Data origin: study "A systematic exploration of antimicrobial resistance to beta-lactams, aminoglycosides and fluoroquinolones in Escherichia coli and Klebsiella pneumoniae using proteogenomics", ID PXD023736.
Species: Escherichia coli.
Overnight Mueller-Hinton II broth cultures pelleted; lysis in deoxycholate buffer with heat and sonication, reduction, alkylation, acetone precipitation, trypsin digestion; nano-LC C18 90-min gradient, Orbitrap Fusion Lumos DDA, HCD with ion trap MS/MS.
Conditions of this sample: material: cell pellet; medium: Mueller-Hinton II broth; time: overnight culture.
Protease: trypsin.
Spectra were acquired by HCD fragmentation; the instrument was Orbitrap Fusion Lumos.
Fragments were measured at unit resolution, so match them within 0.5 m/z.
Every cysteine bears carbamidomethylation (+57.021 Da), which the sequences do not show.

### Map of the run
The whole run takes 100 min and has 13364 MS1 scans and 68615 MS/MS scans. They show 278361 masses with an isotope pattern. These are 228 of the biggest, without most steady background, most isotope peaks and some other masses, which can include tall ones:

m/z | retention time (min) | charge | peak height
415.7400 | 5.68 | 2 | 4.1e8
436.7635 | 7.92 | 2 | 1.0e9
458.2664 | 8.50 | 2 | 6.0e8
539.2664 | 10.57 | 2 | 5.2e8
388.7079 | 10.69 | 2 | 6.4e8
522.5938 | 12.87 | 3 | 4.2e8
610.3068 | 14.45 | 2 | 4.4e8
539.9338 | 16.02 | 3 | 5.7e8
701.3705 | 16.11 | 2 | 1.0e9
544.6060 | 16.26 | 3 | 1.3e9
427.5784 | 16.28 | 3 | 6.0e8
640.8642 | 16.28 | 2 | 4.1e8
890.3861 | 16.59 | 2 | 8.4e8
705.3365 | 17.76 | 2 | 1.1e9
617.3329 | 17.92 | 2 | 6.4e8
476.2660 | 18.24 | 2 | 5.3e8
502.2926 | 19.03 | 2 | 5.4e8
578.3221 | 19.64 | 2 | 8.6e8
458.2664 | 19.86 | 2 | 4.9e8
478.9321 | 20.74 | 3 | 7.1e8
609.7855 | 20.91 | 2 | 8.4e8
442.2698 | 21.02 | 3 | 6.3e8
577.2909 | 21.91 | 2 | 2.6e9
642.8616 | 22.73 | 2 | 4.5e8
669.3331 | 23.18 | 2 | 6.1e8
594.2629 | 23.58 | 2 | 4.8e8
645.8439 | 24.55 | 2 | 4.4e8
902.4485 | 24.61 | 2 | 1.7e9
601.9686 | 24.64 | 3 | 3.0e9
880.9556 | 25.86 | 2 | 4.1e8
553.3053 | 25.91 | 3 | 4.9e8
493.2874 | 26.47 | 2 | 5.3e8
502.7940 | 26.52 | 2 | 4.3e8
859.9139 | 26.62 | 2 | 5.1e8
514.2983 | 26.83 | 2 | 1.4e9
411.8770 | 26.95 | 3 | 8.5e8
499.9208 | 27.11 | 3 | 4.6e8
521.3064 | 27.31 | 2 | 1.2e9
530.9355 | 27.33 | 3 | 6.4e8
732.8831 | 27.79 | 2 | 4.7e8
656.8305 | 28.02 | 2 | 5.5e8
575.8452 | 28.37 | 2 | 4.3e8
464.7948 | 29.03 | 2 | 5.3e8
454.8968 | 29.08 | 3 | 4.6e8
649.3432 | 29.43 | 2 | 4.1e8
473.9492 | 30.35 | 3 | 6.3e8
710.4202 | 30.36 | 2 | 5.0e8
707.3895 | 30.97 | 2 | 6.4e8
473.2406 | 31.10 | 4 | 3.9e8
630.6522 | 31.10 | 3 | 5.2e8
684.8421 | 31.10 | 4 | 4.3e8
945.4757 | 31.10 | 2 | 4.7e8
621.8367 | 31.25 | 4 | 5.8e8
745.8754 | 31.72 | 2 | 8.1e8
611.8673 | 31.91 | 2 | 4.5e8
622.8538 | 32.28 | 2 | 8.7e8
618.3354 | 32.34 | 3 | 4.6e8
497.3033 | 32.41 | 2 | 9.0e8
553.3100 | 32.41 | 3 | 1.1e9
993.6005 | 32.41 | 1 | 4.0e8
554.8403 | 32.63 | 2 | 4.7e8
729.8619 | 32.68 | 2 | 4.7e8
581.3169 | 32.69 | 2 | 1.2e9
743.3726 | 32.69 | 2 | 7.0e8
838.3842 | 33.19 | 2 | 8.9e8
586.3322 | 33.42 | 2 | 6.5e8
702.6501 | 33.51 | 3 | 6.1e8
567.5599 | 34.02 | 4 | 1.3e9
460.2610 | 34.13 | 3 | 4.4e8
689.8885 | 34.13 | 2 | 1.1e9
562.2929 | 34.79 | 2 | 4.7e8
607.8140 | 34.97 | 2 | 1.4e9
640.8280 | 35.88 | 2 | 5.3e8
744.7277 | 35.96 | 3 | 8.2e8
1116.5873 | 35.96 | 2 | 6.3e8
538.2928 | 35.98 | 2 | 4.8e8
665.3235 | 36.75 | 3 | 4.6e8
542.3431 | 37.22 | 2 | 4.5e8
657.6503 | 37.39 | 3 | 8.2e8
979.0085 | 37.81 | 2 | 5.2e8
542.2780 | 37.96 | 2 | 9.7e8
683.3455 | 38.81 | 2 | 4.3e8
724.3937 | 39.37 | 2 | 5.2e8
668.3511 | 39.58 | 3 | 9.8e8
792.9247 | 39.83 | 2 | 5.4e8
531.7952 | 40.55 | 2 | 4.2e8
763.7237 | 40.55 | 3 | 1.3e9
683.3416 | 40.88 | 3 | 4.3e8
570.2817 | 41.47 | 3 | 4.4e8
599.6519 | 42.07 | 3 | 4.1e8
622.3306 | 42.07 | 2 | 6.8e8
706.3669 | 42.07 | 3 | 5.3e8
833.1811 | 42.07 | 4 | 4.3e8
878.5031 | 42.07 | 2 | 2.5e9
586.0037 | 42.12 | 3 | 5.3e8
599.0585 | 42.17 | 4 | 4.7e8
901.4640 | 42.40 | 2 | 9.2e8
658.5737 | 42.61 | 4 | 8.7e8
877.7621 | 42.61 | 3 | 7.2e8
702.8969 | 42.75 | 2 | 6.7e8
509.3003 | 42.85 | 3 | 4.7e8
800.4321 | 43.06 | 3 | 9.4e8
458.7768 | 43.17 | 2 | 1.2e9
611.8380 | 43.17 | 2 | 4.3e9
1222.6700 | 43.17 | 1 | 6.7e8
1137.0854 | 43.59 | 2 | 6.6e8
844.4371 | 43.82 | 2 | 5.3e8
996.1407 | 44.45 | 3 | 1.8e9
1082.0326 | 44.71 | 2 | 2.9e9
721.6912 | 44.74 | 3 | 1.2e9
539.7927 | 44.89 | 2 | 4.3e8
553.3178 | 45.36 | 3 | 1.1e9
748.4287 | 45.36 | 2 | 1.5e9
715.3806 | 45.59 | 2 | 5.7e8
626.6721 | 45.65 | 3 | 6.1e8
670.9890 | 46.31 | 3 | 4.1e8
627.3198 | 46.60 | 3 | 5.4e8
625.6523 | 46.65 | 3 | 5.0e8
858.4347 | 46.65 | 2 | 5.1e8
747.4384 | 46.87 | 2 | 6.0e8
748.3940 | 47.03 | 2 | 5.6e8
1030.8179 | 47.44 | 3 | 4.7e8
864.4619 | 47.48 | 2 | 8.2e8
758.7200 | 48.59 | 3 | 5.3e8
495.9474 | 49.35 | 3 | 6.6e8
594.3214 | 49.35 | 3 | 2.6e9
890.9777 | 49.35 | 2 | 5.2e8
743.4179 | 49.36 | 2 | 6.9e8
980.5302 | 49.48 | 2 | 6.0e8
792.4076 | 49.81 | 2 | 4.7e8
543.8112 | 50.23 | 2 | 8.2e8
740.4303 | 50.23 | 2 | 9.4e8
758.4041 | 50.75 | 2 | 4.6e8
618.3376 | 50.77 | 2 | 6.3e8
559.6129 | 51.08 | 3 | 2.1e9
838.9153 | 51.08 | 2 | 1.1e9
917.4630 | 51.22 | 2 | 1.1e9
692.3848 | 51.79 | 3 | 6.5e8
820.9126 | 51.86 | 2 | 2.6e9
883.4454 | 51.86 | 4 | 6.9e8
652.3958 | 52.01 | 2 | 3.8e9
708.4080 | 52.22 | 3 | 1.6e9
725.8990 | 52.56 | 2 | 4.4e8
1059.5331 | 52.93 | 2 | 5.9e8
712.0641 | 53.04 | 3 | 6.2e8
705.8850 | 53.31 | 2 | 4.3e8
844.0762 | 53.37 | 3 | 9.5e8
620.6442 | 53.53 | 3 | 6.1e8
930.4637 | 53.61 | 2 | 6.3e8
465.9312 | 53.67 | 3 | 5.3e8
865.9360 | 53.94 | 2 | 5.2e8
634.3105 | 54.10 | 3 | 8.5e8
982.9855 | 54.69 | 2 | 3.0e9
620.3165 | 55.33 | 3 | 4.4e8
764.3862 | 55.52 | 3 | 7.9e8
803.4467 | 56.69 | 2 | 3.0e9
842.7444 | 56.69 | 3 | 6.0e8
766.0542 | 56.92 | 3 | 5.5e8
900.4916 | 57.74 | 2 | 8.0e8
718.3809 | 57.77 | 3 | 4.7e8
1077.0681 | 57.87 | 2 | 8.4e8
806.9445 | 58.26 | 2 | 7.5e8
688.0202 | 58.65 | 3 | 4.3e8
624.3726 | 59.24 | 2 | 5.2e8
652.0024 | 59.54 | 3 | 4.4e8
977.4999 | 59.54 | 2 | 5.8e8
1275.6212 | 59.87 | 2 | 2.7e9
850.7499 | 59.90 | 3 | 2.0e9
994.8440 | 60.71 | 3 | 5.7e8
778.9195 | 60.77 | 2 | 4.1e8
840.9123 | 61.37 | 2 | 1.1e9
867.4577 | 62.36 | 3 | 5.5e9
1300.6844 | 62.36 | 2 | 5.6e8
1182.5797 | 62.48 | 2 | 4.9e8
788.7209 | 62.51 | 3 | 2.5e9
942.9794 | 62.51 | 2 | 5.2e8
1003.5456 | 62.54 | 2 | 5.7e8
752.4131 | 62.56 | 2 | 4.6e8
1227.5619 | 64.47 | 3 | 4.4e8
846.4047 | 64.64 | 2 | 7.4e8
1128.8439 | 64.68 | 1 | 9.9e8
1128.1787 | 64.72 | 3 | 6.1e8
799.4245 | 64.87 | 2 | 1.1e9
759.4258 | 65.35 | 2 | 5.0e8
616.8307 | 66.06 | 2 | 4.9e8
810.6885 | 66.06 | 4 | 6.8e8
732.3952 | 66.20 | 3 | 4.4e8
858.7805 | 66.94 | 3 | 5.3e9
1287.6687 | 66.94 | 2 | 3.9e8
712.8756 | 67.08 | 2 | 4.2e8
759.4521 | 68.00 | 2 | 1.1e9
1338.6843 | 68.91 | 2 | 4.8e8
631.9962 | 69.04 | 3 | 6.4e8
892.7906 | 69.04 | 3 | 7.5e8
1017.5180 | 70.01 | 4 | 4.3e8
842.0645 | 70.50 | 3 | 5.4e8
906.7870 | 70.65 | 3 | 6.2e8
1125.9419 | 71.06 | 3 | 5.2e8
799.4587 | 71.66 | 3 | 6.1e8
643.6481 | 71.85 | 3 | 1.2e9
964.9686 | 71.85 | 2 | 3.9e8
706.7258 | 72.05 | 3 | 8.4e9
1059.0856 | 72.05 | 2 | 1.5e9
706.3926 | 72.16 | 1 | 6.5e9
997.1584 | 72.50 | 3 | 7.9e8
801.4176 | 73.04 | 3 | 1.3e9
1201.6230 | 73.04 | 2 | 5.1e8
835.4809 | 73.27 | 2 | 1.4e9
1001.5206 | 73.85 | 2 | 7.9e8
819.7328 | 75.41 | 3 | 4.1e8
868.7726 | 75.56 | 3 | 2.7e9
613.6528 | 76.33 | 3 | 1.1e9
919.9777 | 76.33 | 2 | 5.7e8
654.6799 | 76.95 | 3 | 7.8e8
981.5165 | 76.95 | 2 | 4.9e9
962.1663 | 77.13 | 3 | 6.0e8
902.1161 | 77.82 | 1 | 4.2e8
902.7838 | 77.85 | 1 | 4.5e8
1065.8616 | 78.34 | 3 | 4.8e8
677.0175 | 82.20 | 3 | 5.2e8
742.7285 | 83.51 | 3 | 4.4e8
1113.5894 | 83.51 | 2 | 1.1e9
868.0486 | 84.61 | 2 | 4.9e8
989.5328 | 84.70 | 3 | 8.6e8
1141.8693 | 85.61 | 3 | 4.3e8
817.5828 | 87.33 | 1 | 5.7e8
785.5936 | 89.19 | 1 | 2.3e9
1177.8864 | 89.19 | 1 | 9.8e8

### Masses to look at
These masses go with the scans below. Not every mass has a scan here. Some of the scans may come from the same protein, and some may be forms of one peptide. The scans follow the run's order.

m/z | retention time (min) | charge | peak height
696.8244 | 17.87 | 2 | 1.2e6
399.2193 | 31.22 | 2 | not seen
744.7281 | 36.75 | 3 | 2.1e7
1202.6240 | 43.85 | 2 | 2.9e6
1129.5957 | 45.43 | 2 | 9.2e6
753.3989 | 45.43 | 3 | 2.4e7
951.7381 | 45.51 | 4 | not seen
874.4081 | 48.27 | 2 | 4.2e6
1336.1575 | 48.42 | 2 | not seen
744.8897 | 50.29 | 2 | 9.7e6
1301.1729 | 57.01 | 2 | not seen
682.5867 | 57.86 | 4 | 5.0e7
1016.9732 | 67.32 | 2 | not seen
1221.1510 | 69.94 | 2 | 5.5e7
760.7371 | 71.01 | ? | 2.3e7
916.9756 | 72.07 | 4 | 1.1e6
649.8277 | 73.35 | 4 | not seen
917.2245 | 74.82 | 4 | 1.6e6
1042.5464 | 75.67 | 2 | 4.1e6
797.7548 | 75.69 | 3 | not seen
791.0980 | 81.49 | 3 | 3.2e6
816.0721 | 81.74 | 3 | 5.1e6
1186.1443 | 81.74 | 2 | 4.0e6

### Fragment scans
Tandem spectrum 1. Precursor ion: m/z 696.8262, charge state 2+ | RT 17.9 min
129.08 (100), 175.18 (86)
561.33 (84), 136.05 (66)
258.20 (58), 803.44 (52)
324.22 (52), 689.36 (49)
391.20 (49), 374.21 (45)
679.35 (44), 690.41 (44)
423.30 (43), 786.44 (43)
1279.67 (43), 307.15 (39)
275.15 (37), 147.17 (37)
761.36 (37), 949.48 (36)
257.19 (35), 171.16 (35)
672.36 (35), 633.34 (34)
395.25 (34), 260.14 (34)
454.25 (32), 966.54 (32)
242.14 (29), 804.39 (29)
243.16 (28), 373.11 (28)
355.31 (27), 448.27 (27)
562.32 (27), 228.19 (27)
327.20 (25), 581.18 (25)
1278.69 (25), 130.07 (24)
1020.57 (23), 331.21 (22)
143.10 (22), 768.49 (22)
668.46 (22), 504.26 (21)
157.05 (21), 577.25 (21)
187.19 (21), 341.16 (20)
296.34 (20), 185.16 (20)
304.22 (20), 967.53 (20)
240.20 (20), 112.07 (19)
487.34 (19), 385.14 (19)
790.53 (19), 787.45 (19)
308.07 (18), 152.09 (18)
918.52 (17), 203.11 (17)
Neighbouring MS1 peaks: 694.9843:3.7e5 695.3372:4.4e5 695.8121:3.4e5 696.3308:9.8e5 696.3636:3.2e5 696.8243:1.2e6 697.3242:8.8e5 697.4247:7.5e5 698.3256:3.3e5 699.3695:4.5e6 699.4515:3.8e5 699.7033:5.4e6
Shortlist:
1. ENEGCIVSVNSGK (fairly confident)
From: Metalloprotease StcE (stcE, O82882)
Annotated peaks:
129.08 → y1-H2O
147.17 → y1
187.19 → y2-NH3
296.34 → y6^2+
355.31 → b3-H2O
373.11 → b3
487.34 → y5-NH3
504.26 → y5
690.41 → y7
803.44 → y8
804.39 → y8 13C
1020.57 → y10

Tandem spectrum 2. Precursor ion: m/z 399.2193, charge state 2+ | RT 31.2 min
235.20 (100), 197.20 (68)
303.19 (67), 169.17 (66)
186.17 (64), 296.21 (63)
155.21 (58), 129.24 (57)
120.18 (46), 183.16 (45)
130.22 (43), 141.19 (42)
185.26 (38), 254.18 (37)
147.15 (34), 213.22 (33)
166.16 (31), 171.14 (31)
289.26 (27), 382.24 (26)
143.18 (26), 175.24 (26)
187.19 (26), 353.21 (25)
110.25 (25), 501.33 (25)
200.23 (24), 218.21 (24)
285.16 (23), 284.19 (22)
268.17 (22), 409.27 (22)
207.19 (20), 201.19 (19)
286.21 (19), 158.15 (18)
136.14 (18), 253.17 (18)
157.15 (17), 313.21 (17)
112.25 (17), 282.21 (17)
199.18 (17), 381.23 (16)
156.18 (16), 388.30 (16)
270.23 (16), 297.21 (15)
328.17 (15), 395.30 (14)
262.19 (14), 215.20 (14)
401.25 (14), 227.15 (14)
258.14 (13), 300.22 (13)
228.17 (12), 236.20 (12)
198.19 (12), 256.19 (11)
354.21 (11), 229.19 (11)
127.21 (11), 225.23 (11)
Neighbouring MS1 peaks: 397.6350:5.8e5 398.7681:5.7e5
Shortlist: no reliable match

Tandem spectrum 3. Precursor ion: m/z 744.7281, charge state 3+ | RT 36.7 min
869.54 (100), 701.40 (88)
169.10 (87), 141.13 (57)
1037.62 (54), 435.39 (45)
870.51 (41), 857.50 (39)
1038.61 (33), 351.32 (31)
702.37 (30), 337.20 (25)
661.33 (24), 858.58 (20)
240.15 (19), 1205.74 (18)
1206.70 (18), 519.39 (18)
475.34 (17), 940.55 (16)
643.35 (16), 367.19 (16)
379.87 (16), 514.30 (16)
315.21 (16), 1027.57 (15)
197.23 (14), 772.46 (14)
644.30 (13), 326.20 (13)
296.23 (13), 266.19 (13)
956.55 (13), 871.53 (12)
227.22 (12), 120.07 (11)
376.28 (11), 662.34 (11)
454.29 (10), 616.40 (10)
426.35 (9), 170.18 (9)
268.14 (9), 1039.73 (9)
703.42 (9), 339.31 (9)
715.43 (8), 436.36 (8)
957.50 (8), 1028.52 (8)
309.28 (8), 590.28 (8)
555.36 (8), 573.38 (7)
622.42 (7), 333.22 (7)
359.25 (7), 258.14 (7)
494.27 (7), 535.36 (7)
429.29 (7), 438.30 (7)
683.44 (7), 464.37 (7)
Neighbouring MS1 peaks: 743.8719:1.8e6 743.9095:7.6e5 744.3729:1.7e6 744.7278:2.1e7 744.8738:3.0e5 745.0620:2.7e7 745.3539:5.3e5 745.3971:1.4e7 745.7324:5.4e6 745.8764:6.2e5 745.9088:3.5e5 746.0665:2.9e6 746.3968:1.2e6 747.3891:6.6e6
Shortlist:
1. FGQGEAAPVVAPAPAPAPEVQTK (confident)
From: Outer membrane protein A (ompA, P0A911)
Annotated peaks:
120.07 → Imm-F
315.21 → b3-H2O
333.22 → b3
351.32 → y6^2+
359.25 → y3-NH3
376.28 → y3
379.87 → b8^2+
429.29 → b9^2+
435.39 → y8^2+
475.34 → y4
514.30 → b11^2+
519.39 → y10^2+ or b5
573.38 → b6-NH3
590.28 → b6
643.35 → b7-H2O
661.33 → b7
662.34 → b7 13C
683.44 → y6-H2O
701.40 → y6
702.37 → y6 13C
772.46 → y7
857.50 → b9 or y18^2+
869.54 → y8
870.51 → y8 13C
940.55 → y9
956.55 → b10
957.50 → b10 13C
1027.57 → b11
1028.52 → b11 13C
1037.62 → y10
1038.61 → y10 13C
1205.74 → y12

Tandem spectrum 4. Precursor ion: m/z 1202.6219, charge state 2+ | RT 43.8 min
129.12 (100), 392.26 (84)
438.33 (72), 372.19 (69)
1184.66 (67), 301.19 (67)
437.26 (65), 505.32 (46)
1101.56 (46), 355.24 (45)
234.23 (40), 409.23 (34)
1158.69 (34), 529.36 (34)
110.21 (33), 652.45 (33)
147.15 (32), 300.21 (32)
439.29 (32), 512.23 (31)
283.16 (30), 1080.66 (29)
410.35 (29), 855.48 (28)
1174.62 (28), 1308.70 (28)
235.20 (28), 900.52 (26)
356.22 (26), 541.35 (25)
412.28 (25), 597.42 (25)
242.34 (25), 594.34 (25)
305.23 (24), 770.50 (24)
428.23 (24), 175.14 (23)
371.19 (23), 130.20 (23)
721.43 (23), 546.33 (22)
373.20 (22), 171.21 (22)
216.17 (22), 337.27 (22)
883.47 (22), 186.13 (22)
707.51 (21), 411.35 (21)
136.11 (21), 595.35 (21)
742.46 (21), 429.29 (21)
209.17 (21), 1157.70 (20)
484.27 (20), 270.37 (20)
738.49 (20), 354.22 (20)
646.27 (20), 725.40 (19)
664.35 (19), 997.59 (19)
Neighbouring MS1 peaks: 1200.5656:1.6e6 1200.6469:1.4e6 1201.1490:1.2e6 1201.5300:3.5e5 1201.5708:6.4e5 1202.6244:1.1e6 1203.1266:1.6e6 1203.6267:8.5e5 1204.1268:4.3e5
Shortlist: unidentified

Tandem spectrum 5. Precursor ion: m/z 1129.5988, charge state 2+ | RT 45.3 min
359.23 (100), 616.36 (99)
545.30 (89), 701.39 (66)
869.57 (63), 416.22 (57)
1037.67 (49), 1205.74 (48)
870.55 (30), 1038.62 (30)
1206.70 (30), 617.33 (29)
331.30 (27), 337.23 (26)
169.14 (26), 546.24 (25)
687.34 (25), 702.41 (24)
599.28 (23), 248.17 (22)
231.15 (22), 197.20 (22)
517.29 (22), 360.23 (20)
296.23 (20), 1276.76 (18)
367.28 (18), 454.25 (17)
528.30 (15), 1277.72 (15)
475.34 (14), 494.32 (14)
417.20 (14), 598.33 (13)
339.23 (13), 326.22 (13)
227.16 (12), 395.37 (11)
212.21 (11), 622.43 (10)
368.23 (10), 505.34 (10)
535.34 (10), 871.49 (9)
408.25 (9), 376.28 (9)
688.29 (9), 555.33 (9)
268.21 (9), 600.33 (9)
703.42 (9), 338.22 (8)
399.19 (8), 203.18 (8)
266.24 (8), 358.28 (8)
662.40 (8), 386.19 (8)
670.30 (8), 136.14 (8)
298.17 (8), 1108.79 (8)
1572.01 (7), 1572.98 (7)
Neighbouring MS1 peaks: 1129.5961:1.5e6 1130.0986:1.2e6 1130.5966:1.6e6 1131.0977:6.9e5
Against scan 3, this peptide measures about 26.02 Da heavier. Recurring here: that scan's y3, y4, y6, y8, y10 and y12. Moved by the same mass: that scan's b3 to 359.23, b6 to 616.36, b7 to 687.34.
Shortlist:
1. [Delta:H(2)C(2)]-FGQGEAAPVVAPAPAPAPEVQTK (fairly confident)
From: Outer membrane protein A (ompA, P0A911)
Annotated peaks:
203.18 → a2
231.15 → b2
248.17 → y2
331.30 → a3
358.28 → y3-H2O
359.23 → b3
360.23 → b3 13C
376.28 → y3
399.19 → b4-NH3
416.22 → b4
417.20 → b4 13C
475.34 → y4
517.29 → a5
528.30 → b5-NH3
545.30 → b5
546.24 → b5 13C
598.33 → b6-H2O
599.28 → b6-NH3
600.33 → b6-NH3 13C
616.36 → b6
617.33 → b6 13C
670.30 → b7-NH3
687.34 → b7
688.29 → b7 13C
701.39 → y6
702.41 → y6 13C
869.57 → y8
870.55 → y8 13C
1037.67 → y10
1038.62 → y10 13C
1108.79 → y11
1205.74 → y12
1206.70 → y12 13C
1276.76 → y13
1277.72 → y13 13C
1572.01 → y16
1572.98 → y16 13C

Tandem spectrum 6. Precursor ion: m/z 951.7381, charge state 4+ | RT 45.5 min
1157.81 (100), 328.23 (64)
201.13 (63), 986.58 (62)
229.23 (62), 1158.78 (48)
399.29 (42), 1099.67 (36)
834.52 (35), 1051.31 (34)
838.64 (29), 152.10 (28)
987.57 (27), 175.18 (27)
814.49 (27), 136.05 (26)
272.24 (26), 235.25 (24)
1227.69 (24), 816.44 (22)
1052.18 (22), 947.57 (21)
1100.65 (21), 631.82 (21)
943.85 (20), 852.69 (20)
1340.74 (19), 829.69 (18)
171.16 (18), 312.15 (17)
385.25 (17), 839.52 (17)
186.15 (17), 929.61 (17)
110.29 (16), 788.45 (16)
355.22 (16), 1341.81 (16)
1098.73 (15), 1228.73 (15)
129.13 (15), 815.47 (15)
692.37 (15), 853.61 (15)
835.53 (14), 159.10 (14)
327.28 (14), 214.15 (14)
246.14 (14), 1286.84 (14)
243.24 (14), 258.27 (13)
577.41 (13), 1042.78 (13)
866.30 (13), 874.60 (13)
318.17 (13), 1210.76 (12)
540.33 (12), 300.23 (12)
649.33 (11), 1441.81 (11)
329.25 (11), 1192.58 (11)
Shortlist:
1. DIVAIGCHGQTVWHEPTGVAPHTLQIGDNNQIVAR (fairly confident)
From: Anhydro-N-acetylmuramic acid kinase (anmK, Q8X644)
Annotated peaks:
159.10 → Imm-W
175.18 → y1
201.13 → a2
229.23 → b2
246.14 → y2
300.23 → a3
327.28 → y3-H2O
328.23 → b3
399.29 → b4
814.49 → y7
815.47 → y7 13C
838.64 → y15^2+
852.69 → b15^2+
929.61 → y8
947.57 → p-H2O^4+
986.58 → y9
987.57 → y9 13C
1051.31 → y20^2+
1099.67 → y10
1100.65 → y10 13C
1210.76 → b34^3+ or y11-NH3
1227.69 → y11
1228.73 → y11 13C
1340.74 → y12
1341.81 → y12 13C
1441.81 → y13

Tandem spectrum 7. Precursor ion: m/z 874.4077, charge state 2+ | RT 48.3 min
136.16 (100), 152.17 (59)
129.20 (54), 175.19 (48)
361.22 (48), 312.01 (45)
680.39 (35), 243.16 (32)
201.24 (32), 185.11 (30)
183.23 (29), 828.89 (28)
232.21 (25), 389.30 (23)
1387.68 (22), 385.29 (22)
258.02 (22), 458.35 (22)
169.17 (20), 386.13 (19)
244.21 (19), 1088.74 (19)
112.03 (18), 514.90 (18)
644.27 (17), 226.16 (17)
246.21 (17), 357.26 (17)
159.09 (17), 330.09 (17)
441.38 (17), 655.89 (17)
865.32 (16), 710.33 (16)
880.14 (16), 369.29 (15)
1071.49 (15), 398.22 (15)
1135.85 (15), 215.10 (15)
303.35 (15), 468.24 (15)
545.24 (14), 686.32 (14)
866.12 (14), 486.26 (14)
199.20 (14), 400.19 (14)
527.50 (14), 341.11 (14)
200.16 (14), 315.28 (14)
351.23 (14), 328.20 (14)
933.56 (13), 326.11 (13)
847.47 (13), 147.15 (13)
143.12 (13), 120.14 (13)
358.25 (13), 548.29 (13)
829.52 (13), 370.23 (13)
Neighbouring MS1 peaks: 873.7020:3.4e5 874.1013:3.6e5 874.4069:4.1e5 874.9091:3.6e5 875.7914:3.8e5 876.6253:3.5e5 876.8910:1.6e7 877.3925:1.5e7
Shortlist:
1. LCDRDIEAWLDEGR (fairly confident)
From: dCTP deaminase (dcd, P63902)
Annotated peaks:
159.09 → Imm-W
175.19 → y1
232.21 → y2
246.21 → a2
361.22 → y3 or a3
389.30 → b3
545.24 → b4
680.39 → y11^2+
865.32 → p-H2O^2+
1088.74 → y9
1387.68 → b11

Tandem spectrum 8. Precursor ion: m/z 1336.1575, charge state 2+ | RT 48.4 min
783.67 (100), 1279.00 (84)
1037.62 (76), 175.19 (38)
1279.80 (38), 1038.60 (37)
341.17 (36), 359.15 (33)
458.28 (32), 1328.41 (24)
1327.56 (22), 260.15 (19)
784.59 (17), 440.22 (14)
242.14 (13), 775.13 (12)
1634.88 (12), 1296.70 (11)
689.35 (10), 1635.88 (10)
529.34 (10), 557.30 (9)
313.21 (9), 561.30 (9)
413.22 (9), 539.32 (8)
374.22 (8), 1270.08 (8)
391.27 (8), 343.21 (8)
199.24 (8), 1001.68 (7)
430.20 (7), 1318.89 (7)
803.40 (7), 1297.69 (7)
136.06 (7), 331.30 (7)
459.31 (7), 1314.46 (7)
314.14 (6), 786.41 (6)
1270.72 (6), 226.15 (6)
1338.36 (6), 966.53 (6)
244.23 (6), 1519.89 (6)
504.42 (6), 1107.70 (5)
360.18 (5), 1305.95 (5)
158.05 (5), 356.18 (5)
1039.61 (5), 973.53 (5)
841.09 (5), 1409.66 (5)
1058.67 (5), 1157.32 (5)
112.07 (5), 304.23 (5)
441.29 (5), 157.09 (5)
Shortlist:
1. DGSVVVLGYTDRIGSDAYNQGLSER (confident)
From: Outer membrane protein A (ompA, P0A911)
Annotated peaks:
136.06 → Imm-Y
157.09 → y1-H2O
158.05 → y1-NH3
175.19 → y1
242.14 → b3-H2O
260.15 → b3
304.23 → y2
331.30 → a4
341.17 → b4-H2O
359.15 → b4
360.18 → b4 13C
374.22 → y3-NH3
391.27 → y3
430.20 → a5
440.22 → b5-H2O
458.28 → b5
459.31 → b5 13C
504.42 → y4
529.34 → a6
539.32 → b6-H2O
557.30 → b6
561.30 → y5
689.35 → y6
783.67 → y14^2+
786.41 → y7-NH3
803.40 → y7
841.09 → y15^2+
966.53 → y8
973.53 → b10-H2O
1001.68 → y18^2+
1037.62 → y9
1038.60 → y9 13C
1107.70 → y20^2+
1157.32 → y21^2+
1279.00 → y24^2+
1296.70 → y12
1297.69 → y12 13C
1409.66 → y13
1519.89 → b15
1634.88 → b16
1635.88 → b16 13C

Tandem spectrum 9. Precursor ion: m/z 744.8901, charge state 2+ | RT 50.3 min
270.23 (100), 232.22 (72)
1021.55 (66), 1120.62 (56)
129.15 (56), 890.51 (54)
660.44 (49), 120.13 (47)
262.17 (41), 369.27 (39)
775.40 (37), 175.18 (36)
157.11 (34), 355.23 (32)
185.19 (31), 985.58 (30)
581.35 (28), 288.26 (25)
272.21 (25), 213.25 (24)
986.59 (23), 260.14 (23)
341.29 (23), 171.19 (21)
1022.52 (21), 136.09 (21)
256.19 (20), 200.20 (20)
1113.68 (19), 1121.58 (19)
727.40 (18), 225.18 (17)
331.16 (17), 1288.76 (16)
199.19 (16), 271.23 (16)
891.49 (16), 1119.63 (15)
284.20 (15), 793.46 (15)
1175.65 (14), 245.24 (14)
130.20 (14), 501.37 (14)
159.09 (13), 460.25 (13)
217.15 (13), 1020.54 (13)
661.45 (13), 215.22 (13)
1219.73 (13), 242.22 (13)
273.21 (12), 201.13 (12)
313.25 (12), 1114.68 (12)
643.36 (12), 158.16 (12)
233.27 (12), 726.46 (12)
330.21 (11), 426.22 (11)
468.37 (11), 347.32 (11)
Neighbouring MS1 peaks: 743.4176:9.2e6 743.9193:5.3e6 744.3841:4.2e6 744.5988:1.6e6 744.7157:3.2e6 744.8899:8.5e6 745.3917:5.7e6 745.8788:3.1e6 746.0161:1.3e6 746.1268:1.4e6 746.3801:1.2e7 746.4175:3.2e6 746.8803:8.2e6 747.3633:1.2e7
Shortlist:
1. ATVPVITHWDHGR (fairly confident)
From: Uncharacterized protein YdjI (ydjI, P77704)
Annotated peaks:
157.11 → y1-H2O
159.09 → Imm-W
175.18 → y1
215.22 → y2-NH3
232.22 → y2
272.21 → b3
341.29 → a4
369.27 → y3 or b4
468.37 → b5
581.35 → b6
1021.55 → y8
1022.52 → y8 13C
1120.62 → y9
1121.58 → y9 13C

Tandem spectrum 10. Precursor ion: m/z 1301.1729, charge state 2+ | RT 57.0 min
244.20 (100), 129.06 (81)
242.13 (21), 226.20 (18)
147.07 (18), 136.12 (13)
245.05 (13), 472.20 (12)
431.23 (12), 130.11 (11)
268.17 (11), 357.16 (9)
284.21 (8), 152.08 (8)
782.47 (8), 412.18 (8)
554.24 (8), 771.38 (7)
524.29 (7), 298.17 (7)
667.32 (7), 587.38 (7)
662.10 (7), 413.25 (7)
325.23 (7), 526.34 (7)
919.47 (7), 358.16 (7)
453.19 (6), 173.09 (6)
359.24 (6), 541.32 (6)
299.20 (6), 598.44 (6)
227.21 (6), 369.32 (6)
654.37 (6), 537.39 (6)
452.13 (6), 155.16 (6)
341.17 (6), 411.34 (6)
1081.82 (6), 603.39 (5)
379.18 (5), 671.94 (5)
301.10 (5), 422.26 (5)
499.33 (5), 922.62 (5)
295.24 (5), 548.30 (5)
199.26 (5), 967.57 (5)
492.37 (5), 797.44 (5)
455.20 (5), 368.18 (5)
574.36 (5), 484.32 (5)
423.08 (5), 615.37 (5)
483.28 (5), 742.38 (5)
Shortlist:
1. ATLKPEGQAALDQLYSQLSN[Deamidated]LDPK (leaning)
From: Outer membrane protein A (ompA, P0A911), if the peptide is right
Annotated peaks:
129.06 → y1-H2O
136.12 → Imm-Y
147.07 → y1
155.16 → b2-H2O
173.09 → b2
226.20 → y2-H2O
244.20 → y2
268.17 → b3-H2O
341.17 → y3-H2O
455.20 → y4-NH3
472.20 → y4
483.28 → a5
587.38 → y5
797.44 → a8
967.57 → b10

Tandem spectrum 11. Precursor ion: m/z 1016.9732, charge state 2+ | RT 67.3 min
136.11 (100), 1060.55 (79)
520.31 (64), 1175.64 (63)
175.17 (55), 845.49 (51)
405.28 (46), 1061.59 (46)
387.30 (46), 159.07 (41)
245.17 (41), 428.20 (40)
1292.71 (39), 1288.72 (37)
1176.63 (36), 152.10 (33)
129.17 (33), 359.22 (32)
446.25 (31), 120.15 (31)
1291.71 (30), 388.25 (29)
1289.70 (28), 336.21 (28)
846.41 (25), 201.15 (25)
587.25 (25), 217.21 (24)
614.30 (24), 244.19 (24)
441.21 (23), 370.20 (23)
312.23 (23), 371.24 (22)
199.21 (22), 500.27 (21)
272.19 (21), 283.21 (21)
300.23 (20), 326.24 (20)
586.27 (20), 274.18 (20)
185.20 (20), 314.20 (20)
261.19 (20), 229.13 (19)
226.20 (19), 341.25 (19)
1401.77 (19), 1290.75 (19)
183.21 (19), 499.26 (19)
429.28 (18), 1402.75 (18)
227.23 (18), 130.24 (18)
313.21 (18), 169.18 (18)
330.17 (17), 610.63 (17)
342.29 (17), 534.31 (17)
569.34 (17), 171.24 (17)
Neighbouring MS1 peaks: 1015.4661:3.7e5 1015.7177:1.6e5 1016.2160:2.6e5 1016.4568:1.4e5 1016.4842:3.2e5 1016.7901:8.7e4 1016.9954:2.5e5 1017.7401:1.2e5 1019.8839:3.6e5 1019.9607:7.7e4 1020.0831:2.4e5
Shortlist:
1. DENSWLIDGGTPIDDVMR (confident)
From: Polyamine export protein (paeA, P0AE47)
Annotated peaks:
159.07 → Imm-W
175.17 → y1
217.21 → a2
245.17 → b2
341.25 → b3-H2O
359.22 → b3
387.30 → y3-H2O
405.28 → y3
428.20 → b4-H2O
446.25 → b4
520.31 → y4
614.30 → b5-H2O
845.49 → y7
846.41 → y7 13C
1060.55 → y10
1061.59 → y10 13C
1175.64 → y11
1176.63 → y11 13C
1288.72 → y12
1289.70 → y12 13C
1401.77 → y13
1402.75 → y13 13C

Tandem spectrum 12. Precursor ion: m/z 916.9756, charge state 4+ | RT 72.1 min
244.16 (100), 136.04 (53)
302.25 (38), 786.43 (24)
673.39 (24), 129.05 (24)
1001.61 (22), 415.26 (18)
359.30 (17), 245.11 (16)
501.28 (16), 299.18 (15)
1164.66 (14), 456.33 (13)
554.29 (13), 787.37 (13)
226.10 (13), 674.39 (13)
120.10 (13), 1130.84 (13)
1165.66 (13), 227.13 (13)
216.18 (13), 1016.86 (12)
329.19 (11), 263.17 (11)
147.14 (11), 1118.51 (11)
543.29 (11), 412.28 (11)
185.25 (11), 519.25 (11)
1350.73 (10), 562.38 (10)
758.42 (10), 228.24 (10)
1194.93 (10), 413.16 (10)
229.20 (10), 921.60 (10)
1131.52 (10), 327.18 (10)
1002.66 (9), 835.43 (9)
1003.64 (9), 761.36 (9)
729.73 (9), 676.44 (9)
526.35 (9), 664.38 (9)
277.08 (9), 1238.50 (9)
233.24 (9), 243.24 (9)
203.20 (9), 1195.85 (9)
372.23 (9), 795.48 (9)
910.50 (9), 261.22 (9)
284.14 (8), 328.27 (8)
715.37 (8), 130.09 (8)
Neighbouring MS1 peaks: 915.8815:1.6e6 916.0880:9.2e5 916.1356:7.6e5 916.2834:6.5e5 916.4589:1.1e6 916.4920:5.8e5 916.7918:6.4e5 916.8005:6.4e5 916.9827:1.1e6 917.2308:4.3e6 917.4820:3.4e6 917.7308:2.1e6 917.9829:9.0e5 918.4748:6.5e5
Shortlist:
1. SDVLFNFNKATLKPEGQAALDQLYSQLSNLDPK (confident)
From: Outer membrane protein A (ompA, P0A911)
Annotated peaks:
120.10 → Imm-F
136.04 → Imm-Y
147.14 → y1
203.20 → b2
244.16 → y2
284.14 → b3-H2O
302.25 → b3
359.30 → y3
415.26 → b4
501.28 → y9^2+
562.38 → b5
673.39 → y6
674.39 → y6 13C
786.43 → y7
787.37 → y7 13C
795.48 → a7
910.50 → y25^3+
1001.61 → y9
1002.66 → y9 13C
1016.86 → b19^2+
1118.51 → b10-H2O
1130.84 → b21^2+
1164.66 → y10
1165.66 → y10 13C
1194.93 → b22^2+
1350.73 → b12

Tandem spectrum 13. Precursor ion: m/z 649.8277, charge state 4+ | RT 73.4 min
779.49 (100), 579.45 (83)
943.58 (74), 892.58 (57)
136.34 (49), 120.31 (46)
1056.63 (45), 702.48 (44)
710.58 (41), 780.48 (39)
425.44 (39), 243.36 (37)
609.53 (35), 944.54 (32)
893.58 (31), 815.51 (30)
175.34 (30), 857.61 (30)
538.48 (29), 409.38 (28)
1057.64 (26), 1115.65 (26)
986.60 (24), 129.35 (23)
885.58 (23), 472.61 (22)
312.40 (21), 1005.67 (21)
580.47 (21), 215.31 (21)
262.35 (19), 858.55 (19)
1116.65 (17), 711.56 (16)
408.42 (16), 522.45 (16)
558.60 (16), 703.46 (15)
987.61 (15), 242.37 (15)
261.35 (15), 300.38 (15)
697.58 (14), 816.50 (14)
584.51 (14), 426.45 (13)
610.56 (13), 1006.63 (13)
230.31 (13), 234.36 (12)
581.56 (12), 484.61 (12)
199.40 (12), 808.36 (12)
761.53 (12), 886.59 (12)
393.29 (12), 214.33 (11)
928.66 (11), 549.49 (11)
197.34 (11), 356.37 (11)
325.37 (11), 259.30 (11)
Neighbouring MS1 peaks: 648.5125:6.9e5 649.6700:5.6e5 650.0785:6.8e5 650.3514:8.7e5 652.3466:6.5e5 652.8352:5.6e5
Shortlist:
1. VNKLELNYDNFMEEFTAILHR (confident)
From: Tol-Pal system protein TolQ (tolQ, P0ABV0)
Annotated peaks:
120.31 → Imm-F
136.34 → Imm-Y
175.34 → y1
214.33 → b2
312.40 → y2
425.44 → y3
426.45 → y3 13C
538.48 → y4
558.60 → y9^2+
584.51 → b5
609.53 → y5
610.56 → y5 13C
697.58 → b6 or y11^2+
710.58 → y6
711.56 → y6 13C
857.61 → y7
858.55 → y7 13C
986.60 → y8
987.61 → y8 13C
1115.65 → y9
1116.65 → y9 13C

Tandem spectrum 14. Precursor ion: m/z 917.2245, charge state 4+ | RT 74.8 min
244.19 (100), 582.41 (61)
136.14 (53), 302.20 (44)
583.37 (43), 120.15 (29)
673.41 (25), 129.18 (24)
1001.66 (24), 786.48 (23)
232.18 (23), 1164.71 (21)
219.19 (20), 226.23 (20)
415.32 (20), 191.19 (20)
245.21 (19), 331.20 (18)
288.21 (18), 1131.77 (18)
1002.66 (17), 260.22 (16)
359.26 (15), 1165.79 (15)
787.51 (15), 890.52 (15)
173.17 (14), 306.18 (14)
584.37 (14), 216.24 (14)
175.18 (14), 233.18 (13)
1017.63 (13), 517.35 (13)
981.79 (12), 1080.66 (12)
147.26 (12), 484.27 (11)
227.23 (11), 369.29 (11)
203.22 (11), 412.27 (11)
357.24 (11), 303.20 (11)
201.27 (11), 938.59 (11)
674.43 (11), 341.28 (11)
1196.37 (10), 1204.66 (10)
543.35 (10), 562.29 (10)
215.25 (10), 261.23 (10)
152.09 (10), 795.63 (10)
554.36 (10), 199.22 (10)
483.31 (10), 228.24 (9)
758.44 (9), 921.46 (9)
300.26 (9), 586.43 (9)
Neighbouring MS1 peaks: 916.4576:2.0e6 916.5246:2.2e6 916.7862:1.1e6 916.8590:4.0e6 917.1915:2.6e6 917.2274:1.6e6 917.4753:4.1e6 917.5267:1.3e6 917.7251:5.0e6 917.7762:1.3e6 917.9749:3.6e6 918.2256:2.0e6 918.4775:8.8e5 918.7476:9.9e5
Shortlist:
1. SDVLFNFN[Deamidated]KATLKPEGQAALDQLYSQLSNLDPK (tentative)
2. SDVLFN[Deamidated]FNKATLKPEGQAALDQLYSQLSNLDPK (doubtful)
Same sequence; the site is what is uncertain.
From: Outer membrane protein A (ompA, P0A911), if the peptide is right
Annotated peaks, assuming the first:
120.15 → Imm-F
129.18 → y1-H2O
136.14 → Imm-Y
147.26 → y1
175.18 → a2
203.22 → b2
226.23 → y2-H2O
244.19 → y2
302.20 → b3
341.28 → y3-H2O
359.26 → y3
415.32 → b4
562.29 → b5
586.43 → y5
673.41 → y6
674.43 → y6 13C
786.48 → y7
787.51 → y7 13C
921.46 → b8-NH3
938.59 → b8
981.79 → b18^2+
1001.66 → y9
1002.66 → y9 13C
1164.71 → y10
1165.79 → y10 13C

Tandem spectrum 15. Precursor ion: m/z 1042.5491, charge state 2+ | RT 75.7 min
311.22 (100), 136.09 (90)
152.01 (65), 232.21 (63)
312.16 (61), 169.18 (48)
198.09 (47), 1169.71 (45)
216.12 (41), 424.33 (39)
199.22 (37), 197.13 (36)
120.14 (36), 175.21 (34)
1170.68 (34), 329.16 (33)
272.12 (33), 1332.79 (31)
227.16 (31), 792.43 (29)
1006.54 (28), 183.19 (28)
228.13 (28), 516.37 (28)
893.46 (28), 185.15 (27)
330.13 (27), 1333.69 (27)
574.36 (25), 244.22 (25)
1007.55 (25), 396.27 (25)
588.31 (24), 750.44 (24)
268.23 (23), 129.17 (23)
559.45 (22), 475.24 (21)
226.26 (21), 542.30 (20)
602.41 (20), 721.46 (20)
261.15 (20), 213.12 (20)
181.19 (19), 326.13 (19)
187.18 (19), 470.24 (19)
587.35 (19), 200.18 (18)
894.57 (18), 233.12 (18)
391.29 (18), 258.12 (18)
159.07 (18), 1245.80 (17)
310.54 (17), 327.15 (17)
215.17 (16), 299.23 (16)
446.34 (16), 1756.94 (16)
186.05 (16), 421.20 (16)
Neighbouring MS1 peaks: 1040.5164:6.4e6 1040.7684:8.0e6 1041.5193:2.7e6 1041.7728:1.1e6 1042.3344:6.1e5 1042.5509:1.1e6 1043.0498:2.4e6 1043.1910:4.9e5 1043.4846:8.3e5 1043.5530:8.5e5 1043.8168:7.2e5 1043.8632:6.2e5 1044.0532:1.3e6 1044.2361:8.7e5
Shortlist:
1. QSIPVNLYYLTAFVGADGR (confident)
From: Probable L,D-transpeptidase YcbB (ycbB, P22525)
Annotated peaks:
120.14 → Imm-F
136.09 → Imm-Y
175.21 → y1
198.09 → b2-H2O
215.17 → y2-NH3
216.12 → b2
232.21 → y2
311.22 → b3-H2O
329.16 → b3
475.24 → y5
574.36 → y6
721.46 → y7
792.43 → y8
893.46 → y9
894.57 → y9 13C
1006.54 → y10
1169.71 → y11
1170.68 → y11 13C
1332.79 → y12
1333.69 → y12 13C

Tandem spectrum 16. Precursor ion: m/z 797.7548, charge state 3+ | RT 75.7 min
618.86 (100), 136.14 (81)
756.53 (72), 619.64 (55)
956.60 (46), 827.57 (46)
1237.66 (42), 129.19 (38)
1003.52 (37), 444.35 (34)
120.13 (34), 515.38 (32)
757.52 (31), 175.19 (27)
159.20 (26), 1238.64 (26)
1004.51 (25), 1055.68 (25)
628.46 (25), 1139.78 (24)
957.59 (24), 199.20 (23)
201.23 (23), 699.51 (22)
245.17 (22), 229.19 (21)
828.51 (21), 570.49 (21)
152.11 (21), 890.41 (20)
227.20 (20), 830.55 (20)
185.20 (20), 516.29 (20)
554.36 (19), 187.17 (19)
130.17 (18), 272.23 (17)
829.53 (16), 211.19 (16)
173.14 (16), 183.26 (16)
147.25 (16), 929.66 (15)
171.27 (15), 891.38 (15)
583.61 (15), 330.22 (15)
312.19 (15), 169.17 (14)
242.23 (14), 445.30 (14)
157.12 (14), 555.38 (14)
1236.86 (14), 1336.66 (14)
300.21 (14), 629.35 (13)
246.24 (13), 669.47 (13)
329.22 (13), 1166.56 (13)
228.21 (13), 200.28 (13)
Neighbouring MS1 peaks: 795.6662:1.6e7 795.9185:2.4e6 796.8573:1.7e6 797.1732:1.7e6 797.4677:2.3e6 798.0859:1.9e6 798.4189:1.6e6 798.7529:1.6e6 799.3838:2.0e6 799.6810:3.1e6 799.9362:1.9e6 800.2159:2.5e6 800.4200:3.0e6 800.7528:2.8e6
Shortlist:
1. KDDITSDDIYAVVEAGALAGVLR (confident)
From: Polyamine export protein (paeA, P0AE47)
Annotated peaks:
136.14 → Imm-Y
157.12 → y1-H2O
175.19 → y1
227.20 → b2-NH3
444.35 → y4
515.38 → y5
628.46 → y6
629.35 → y6 13C
699.51 → y7
756.53 → y8
757.52 → y8 13C
827.57 → y9
828.51 → y9 13C
890.41 → b8
891.38 → b8 13C
956.60 → y10
957.59 → y10 13C
1003.52 → b9
1004.51 → b9 13C
1055.68 → y11
1166.56 → b10
1237.66 → b11
1238.64 → b11 13C
1336.66 → b12

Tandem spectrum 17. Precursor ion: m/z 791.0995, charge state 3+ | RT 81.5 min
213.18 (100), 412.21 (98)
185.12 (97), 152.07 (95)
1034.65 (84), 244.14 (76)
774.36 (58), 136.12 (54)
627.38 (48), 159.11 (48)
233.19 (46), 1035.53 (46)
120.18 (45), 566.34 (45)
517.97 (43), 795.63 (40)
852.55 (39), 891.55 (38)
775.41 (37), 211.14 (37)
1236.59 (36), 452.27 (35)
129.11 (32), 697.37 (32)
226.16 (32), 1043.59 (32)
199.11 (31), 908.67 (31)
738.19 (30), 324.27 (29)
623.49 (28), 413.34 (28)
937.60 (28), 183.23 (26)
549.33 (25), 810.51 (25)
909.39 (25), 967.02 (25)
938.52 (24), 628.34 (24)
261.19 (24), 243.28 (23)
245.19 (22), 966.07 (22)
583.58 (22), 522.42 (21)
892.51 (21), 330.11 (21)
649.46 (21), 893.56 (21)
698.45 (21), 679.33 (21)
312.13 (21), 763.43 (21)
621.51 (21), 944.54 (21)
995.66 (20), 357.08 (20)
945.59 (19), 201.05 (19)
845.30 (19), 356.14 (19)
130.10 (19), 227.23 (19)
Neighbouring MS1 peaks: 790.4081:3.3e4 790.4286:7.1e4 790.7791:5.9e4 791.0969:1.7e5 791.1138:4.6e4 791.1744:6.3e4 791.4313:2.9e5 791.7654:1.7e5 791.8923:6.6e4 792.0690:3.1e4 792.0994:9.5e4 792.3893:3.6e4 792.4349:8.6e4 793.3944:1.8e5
Shortlist:
1. VILPLLQNMLSDPYFSQPAPK (confident)
From: Anhydro-N-acetylmuramic acid kinase (anmK, Q8X644)
Annotated peaks:
120.18 → Imm-F
129.11 → y1-H2O
136.12 → Imm-Y
185.12 → a2
213.18 → b2
226.16 → y2-H2O
244.14 → y2
412.21 → y4
413.34 → y4 13C
517.97 → y9^2+
621.51 → a6
627.38 → y6
628.34 → y6 13C
649.46 → b6
774.36 → y7
775.41 → y7 13C
891.55 → b8
892.51 → b8 13C
909.39 → y16-H2O^2+
937.60 → y8
966.07 → y17-H2O^2+
1034.65 → y9
1035.53 → y9 13C
1236.59 → y11

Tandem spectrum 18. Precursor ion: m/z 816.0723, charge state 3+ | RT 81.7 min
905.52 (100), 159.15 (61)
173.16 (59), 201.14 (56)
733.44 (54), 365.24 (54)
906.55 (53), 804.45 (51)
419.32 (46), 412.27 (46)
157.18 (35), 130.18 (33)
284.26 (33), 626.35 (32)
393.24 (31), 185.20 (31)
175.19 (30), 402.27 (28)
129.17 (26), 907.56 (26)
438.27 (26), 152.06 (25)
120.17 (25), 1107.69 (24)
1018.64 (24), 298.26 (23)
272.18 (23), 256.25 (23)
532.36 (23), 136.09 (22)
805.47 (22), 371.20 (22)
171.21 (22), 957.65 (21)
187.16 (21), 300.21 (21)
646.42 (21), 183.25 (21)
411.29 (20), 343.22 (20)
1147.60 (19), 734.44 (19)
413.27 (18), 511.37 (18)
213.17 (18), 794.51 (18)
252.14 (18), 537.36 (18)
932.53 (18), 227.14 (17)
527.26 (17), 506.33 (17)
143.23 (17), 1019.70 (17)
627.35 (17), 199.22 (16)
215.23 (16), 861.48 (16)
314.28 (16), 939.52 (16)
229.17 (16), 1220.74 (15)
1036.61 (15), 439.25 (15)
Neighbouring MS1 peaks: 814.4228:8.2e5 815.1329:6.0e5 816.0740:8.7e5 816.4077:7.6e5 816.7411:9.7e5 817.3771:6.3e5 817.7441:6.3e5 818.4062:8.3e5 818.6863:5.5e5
Shortlist:
1. EAIDPWQVDWSTITASNLPFR (confident)
From: Probable L,D-transpeptidase YcbB (ycbB, P22525)
Annotated peaks:
120.17 → Imm-F
157.18 → y1-H2O
159.15 → Imm-W
173.16 → a2
175.19 → y1
201.14 → b2
314.28 → b3
402.27 → y3-NH3
411.29 → b4-H2O
419.32 → y3
532.36 → y4
646.42 → y5
733.44 → y6
734.44 → y6 13C
804.45 → y7
805.47 → y7 13C
905.52 → y8
906.55 → y8 13C
939.52 → b8
1018.64 → y9
1019.70 → y9 13C
1036.61 → b9-H2O

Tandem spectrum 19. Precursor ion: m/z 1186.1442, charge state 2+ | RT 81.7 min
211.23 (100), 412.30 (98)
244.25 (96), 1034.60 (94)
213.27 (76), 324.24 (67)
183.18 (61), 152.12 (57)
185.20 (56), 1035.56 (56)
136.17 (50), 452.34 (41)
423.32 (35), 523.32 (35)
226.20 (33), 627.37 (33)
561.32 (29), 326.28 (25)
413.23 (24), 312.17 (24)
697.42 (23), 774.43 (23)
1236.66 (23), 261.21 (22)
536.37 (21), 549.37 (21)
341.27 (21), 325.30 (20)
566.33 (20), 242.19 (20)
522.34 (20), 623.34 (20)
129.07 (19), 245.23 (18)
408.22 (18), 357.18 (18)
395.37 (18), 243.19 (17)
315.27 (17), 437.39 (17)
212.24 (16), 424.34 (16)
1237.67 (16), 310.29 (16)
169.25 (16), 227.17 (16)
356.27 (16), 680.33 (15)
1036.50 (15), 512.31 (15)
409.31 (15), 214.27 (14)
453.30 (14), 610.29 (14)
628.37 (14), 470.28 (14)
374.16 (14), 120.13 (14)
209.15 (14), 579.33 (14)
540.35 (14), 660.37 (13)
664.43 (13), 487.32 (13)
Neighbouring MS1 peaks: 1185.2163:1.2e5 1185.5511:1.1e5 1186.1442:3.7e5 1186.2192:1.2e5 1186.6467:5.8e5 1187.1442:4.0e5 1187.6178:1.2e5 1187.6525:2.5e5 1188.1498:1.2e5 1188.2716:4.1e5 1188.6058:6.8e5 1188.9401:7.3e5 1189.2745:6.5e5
Same neutral mass as scan 17, at another charge and at about the same time. The peaks in common include scan 17's b2, y2, y4, y6, y7, y9 and y11.
Shortlist:
1. VILPLLQNMLSDPYFSQPAPK (confident)
From: Anhydro-N-acetylmuramic acid kinase (anmK, Q8X644)
Annotated peaks:
120.13 → Imm-F
129.07 → y1-H2O
136.17 → Imm-Y
185.20 → a2
213.27 → b2
226.20 → y2-H2O
244.25 → y2
315.27 → y3
326.28 → b3
395.37 → a4
412.30 → y4
413.23 → y4 13C
423.32 → b4
522.34 → y5-H2O
523.32 → y5-NH3
536.37 → b5
540.35 → y5
627.37 → y6
628.37 → y6 13C
774.43 → y7
1034.60 → y9
1035.56 → y9 13C
1236.66 → y11
1237.67 → y11 13C

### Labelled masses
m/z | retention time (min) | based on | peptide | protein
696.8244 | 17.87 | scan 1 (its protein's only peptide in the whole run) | ENEGCIVSVNSGK | stcE (rests on one peptide)
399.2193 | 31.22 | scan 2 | not assigned | -
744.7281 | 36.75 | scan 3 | FGQGEAAPVVAPAPAPAPEVQTK | ompA
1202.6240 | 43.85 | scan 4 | not assigned | -
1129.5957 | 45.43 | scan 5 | [Delta:H(2)C(2)]-FGQGEAAPVVAPAPAPAPEVQTK | ompA
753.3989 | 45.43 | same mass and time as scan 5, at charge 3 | [Delta:H(2)C(2)]-FGQGEAAPVVAPAPAPAPEVQTK | ompA
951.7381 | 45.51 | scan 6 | DIVAIGCHGQTVWHEPTGVAPHTLQIGDNNQIVAR | anmK
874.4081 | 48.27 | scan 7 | LCDRDIEAWLDEGR | dcd
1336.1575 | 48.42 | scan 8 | DGSVVVLGYTDRIGSDAYNQGLSER | ompA
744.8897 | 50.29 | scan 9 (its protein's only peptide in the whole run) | ATVPVITHWDHGR | ydjI (rests on one peptide)
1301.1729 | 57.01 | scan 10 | ATLKPEGQAALDQLYSQLSN[Deamidated]LDPK (uncertain) | ompA, if the peptide is right
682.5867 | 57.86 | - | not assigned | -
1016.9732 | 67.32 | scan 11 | DENSWLIDGGTPIDDVMR | paeA
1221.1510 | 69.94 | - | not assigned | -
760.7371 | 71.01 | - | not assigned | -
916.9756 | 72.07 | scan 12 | SDVLFNFNKATLKPEGQAALDQLYSQLSNLDPK | ompA
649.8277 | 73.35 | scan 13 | VNKLELNYDNFMEEFTAILHR | tolQ
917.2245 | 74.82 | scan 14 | SDVLFNFN[Deamidated]KATLKPEGQAALDQLYSQLSNLDPK (only a guess) | ompA, if the peptide is right
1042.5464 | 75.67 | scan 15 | QSIPVNLYYLTAFVGADGR | ycbB
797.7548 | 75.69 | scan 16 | KDDITSDDIYAVVEAGALAGVLR | paeA
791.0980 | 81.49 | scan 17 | VILPLLQNMLSDPYFSQPAPK | anmK
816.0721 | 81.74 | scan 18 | EAIDPWQVDWSTITASNLPFR | ycbB
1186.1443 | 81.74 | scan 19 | VILPLLQNMLSDPYFSQPAPK | anmK

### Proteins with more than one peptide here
- Scans 3, 5, 8 and 12: 3 peptides of Outer membrane protein A (ompA, P0A911). These scans cover residues 191-213 and 219-276 of its 346 residues. Scans 10 and 14 may belong here too.
- Scans 6, 17 and 19: 2 peptides of Anhydro-N-acetylmuramic acid kinase (anmK, Q8X644). These scans cover residues 90-124 and 219-239 of its 369 residues.
- Scans 11 and 16: 2 peptides of Polyamine export protein (paeA, P0AE47). These scans cover residues 172-194 and 349-366 of its 447 residues.
- Scans 15 and 18: 2 peptides of Probable L,D-transpeptidase YcbB (ycbB, P22525). These scans cover residues 462-482 and 568-586 of its 615 residues.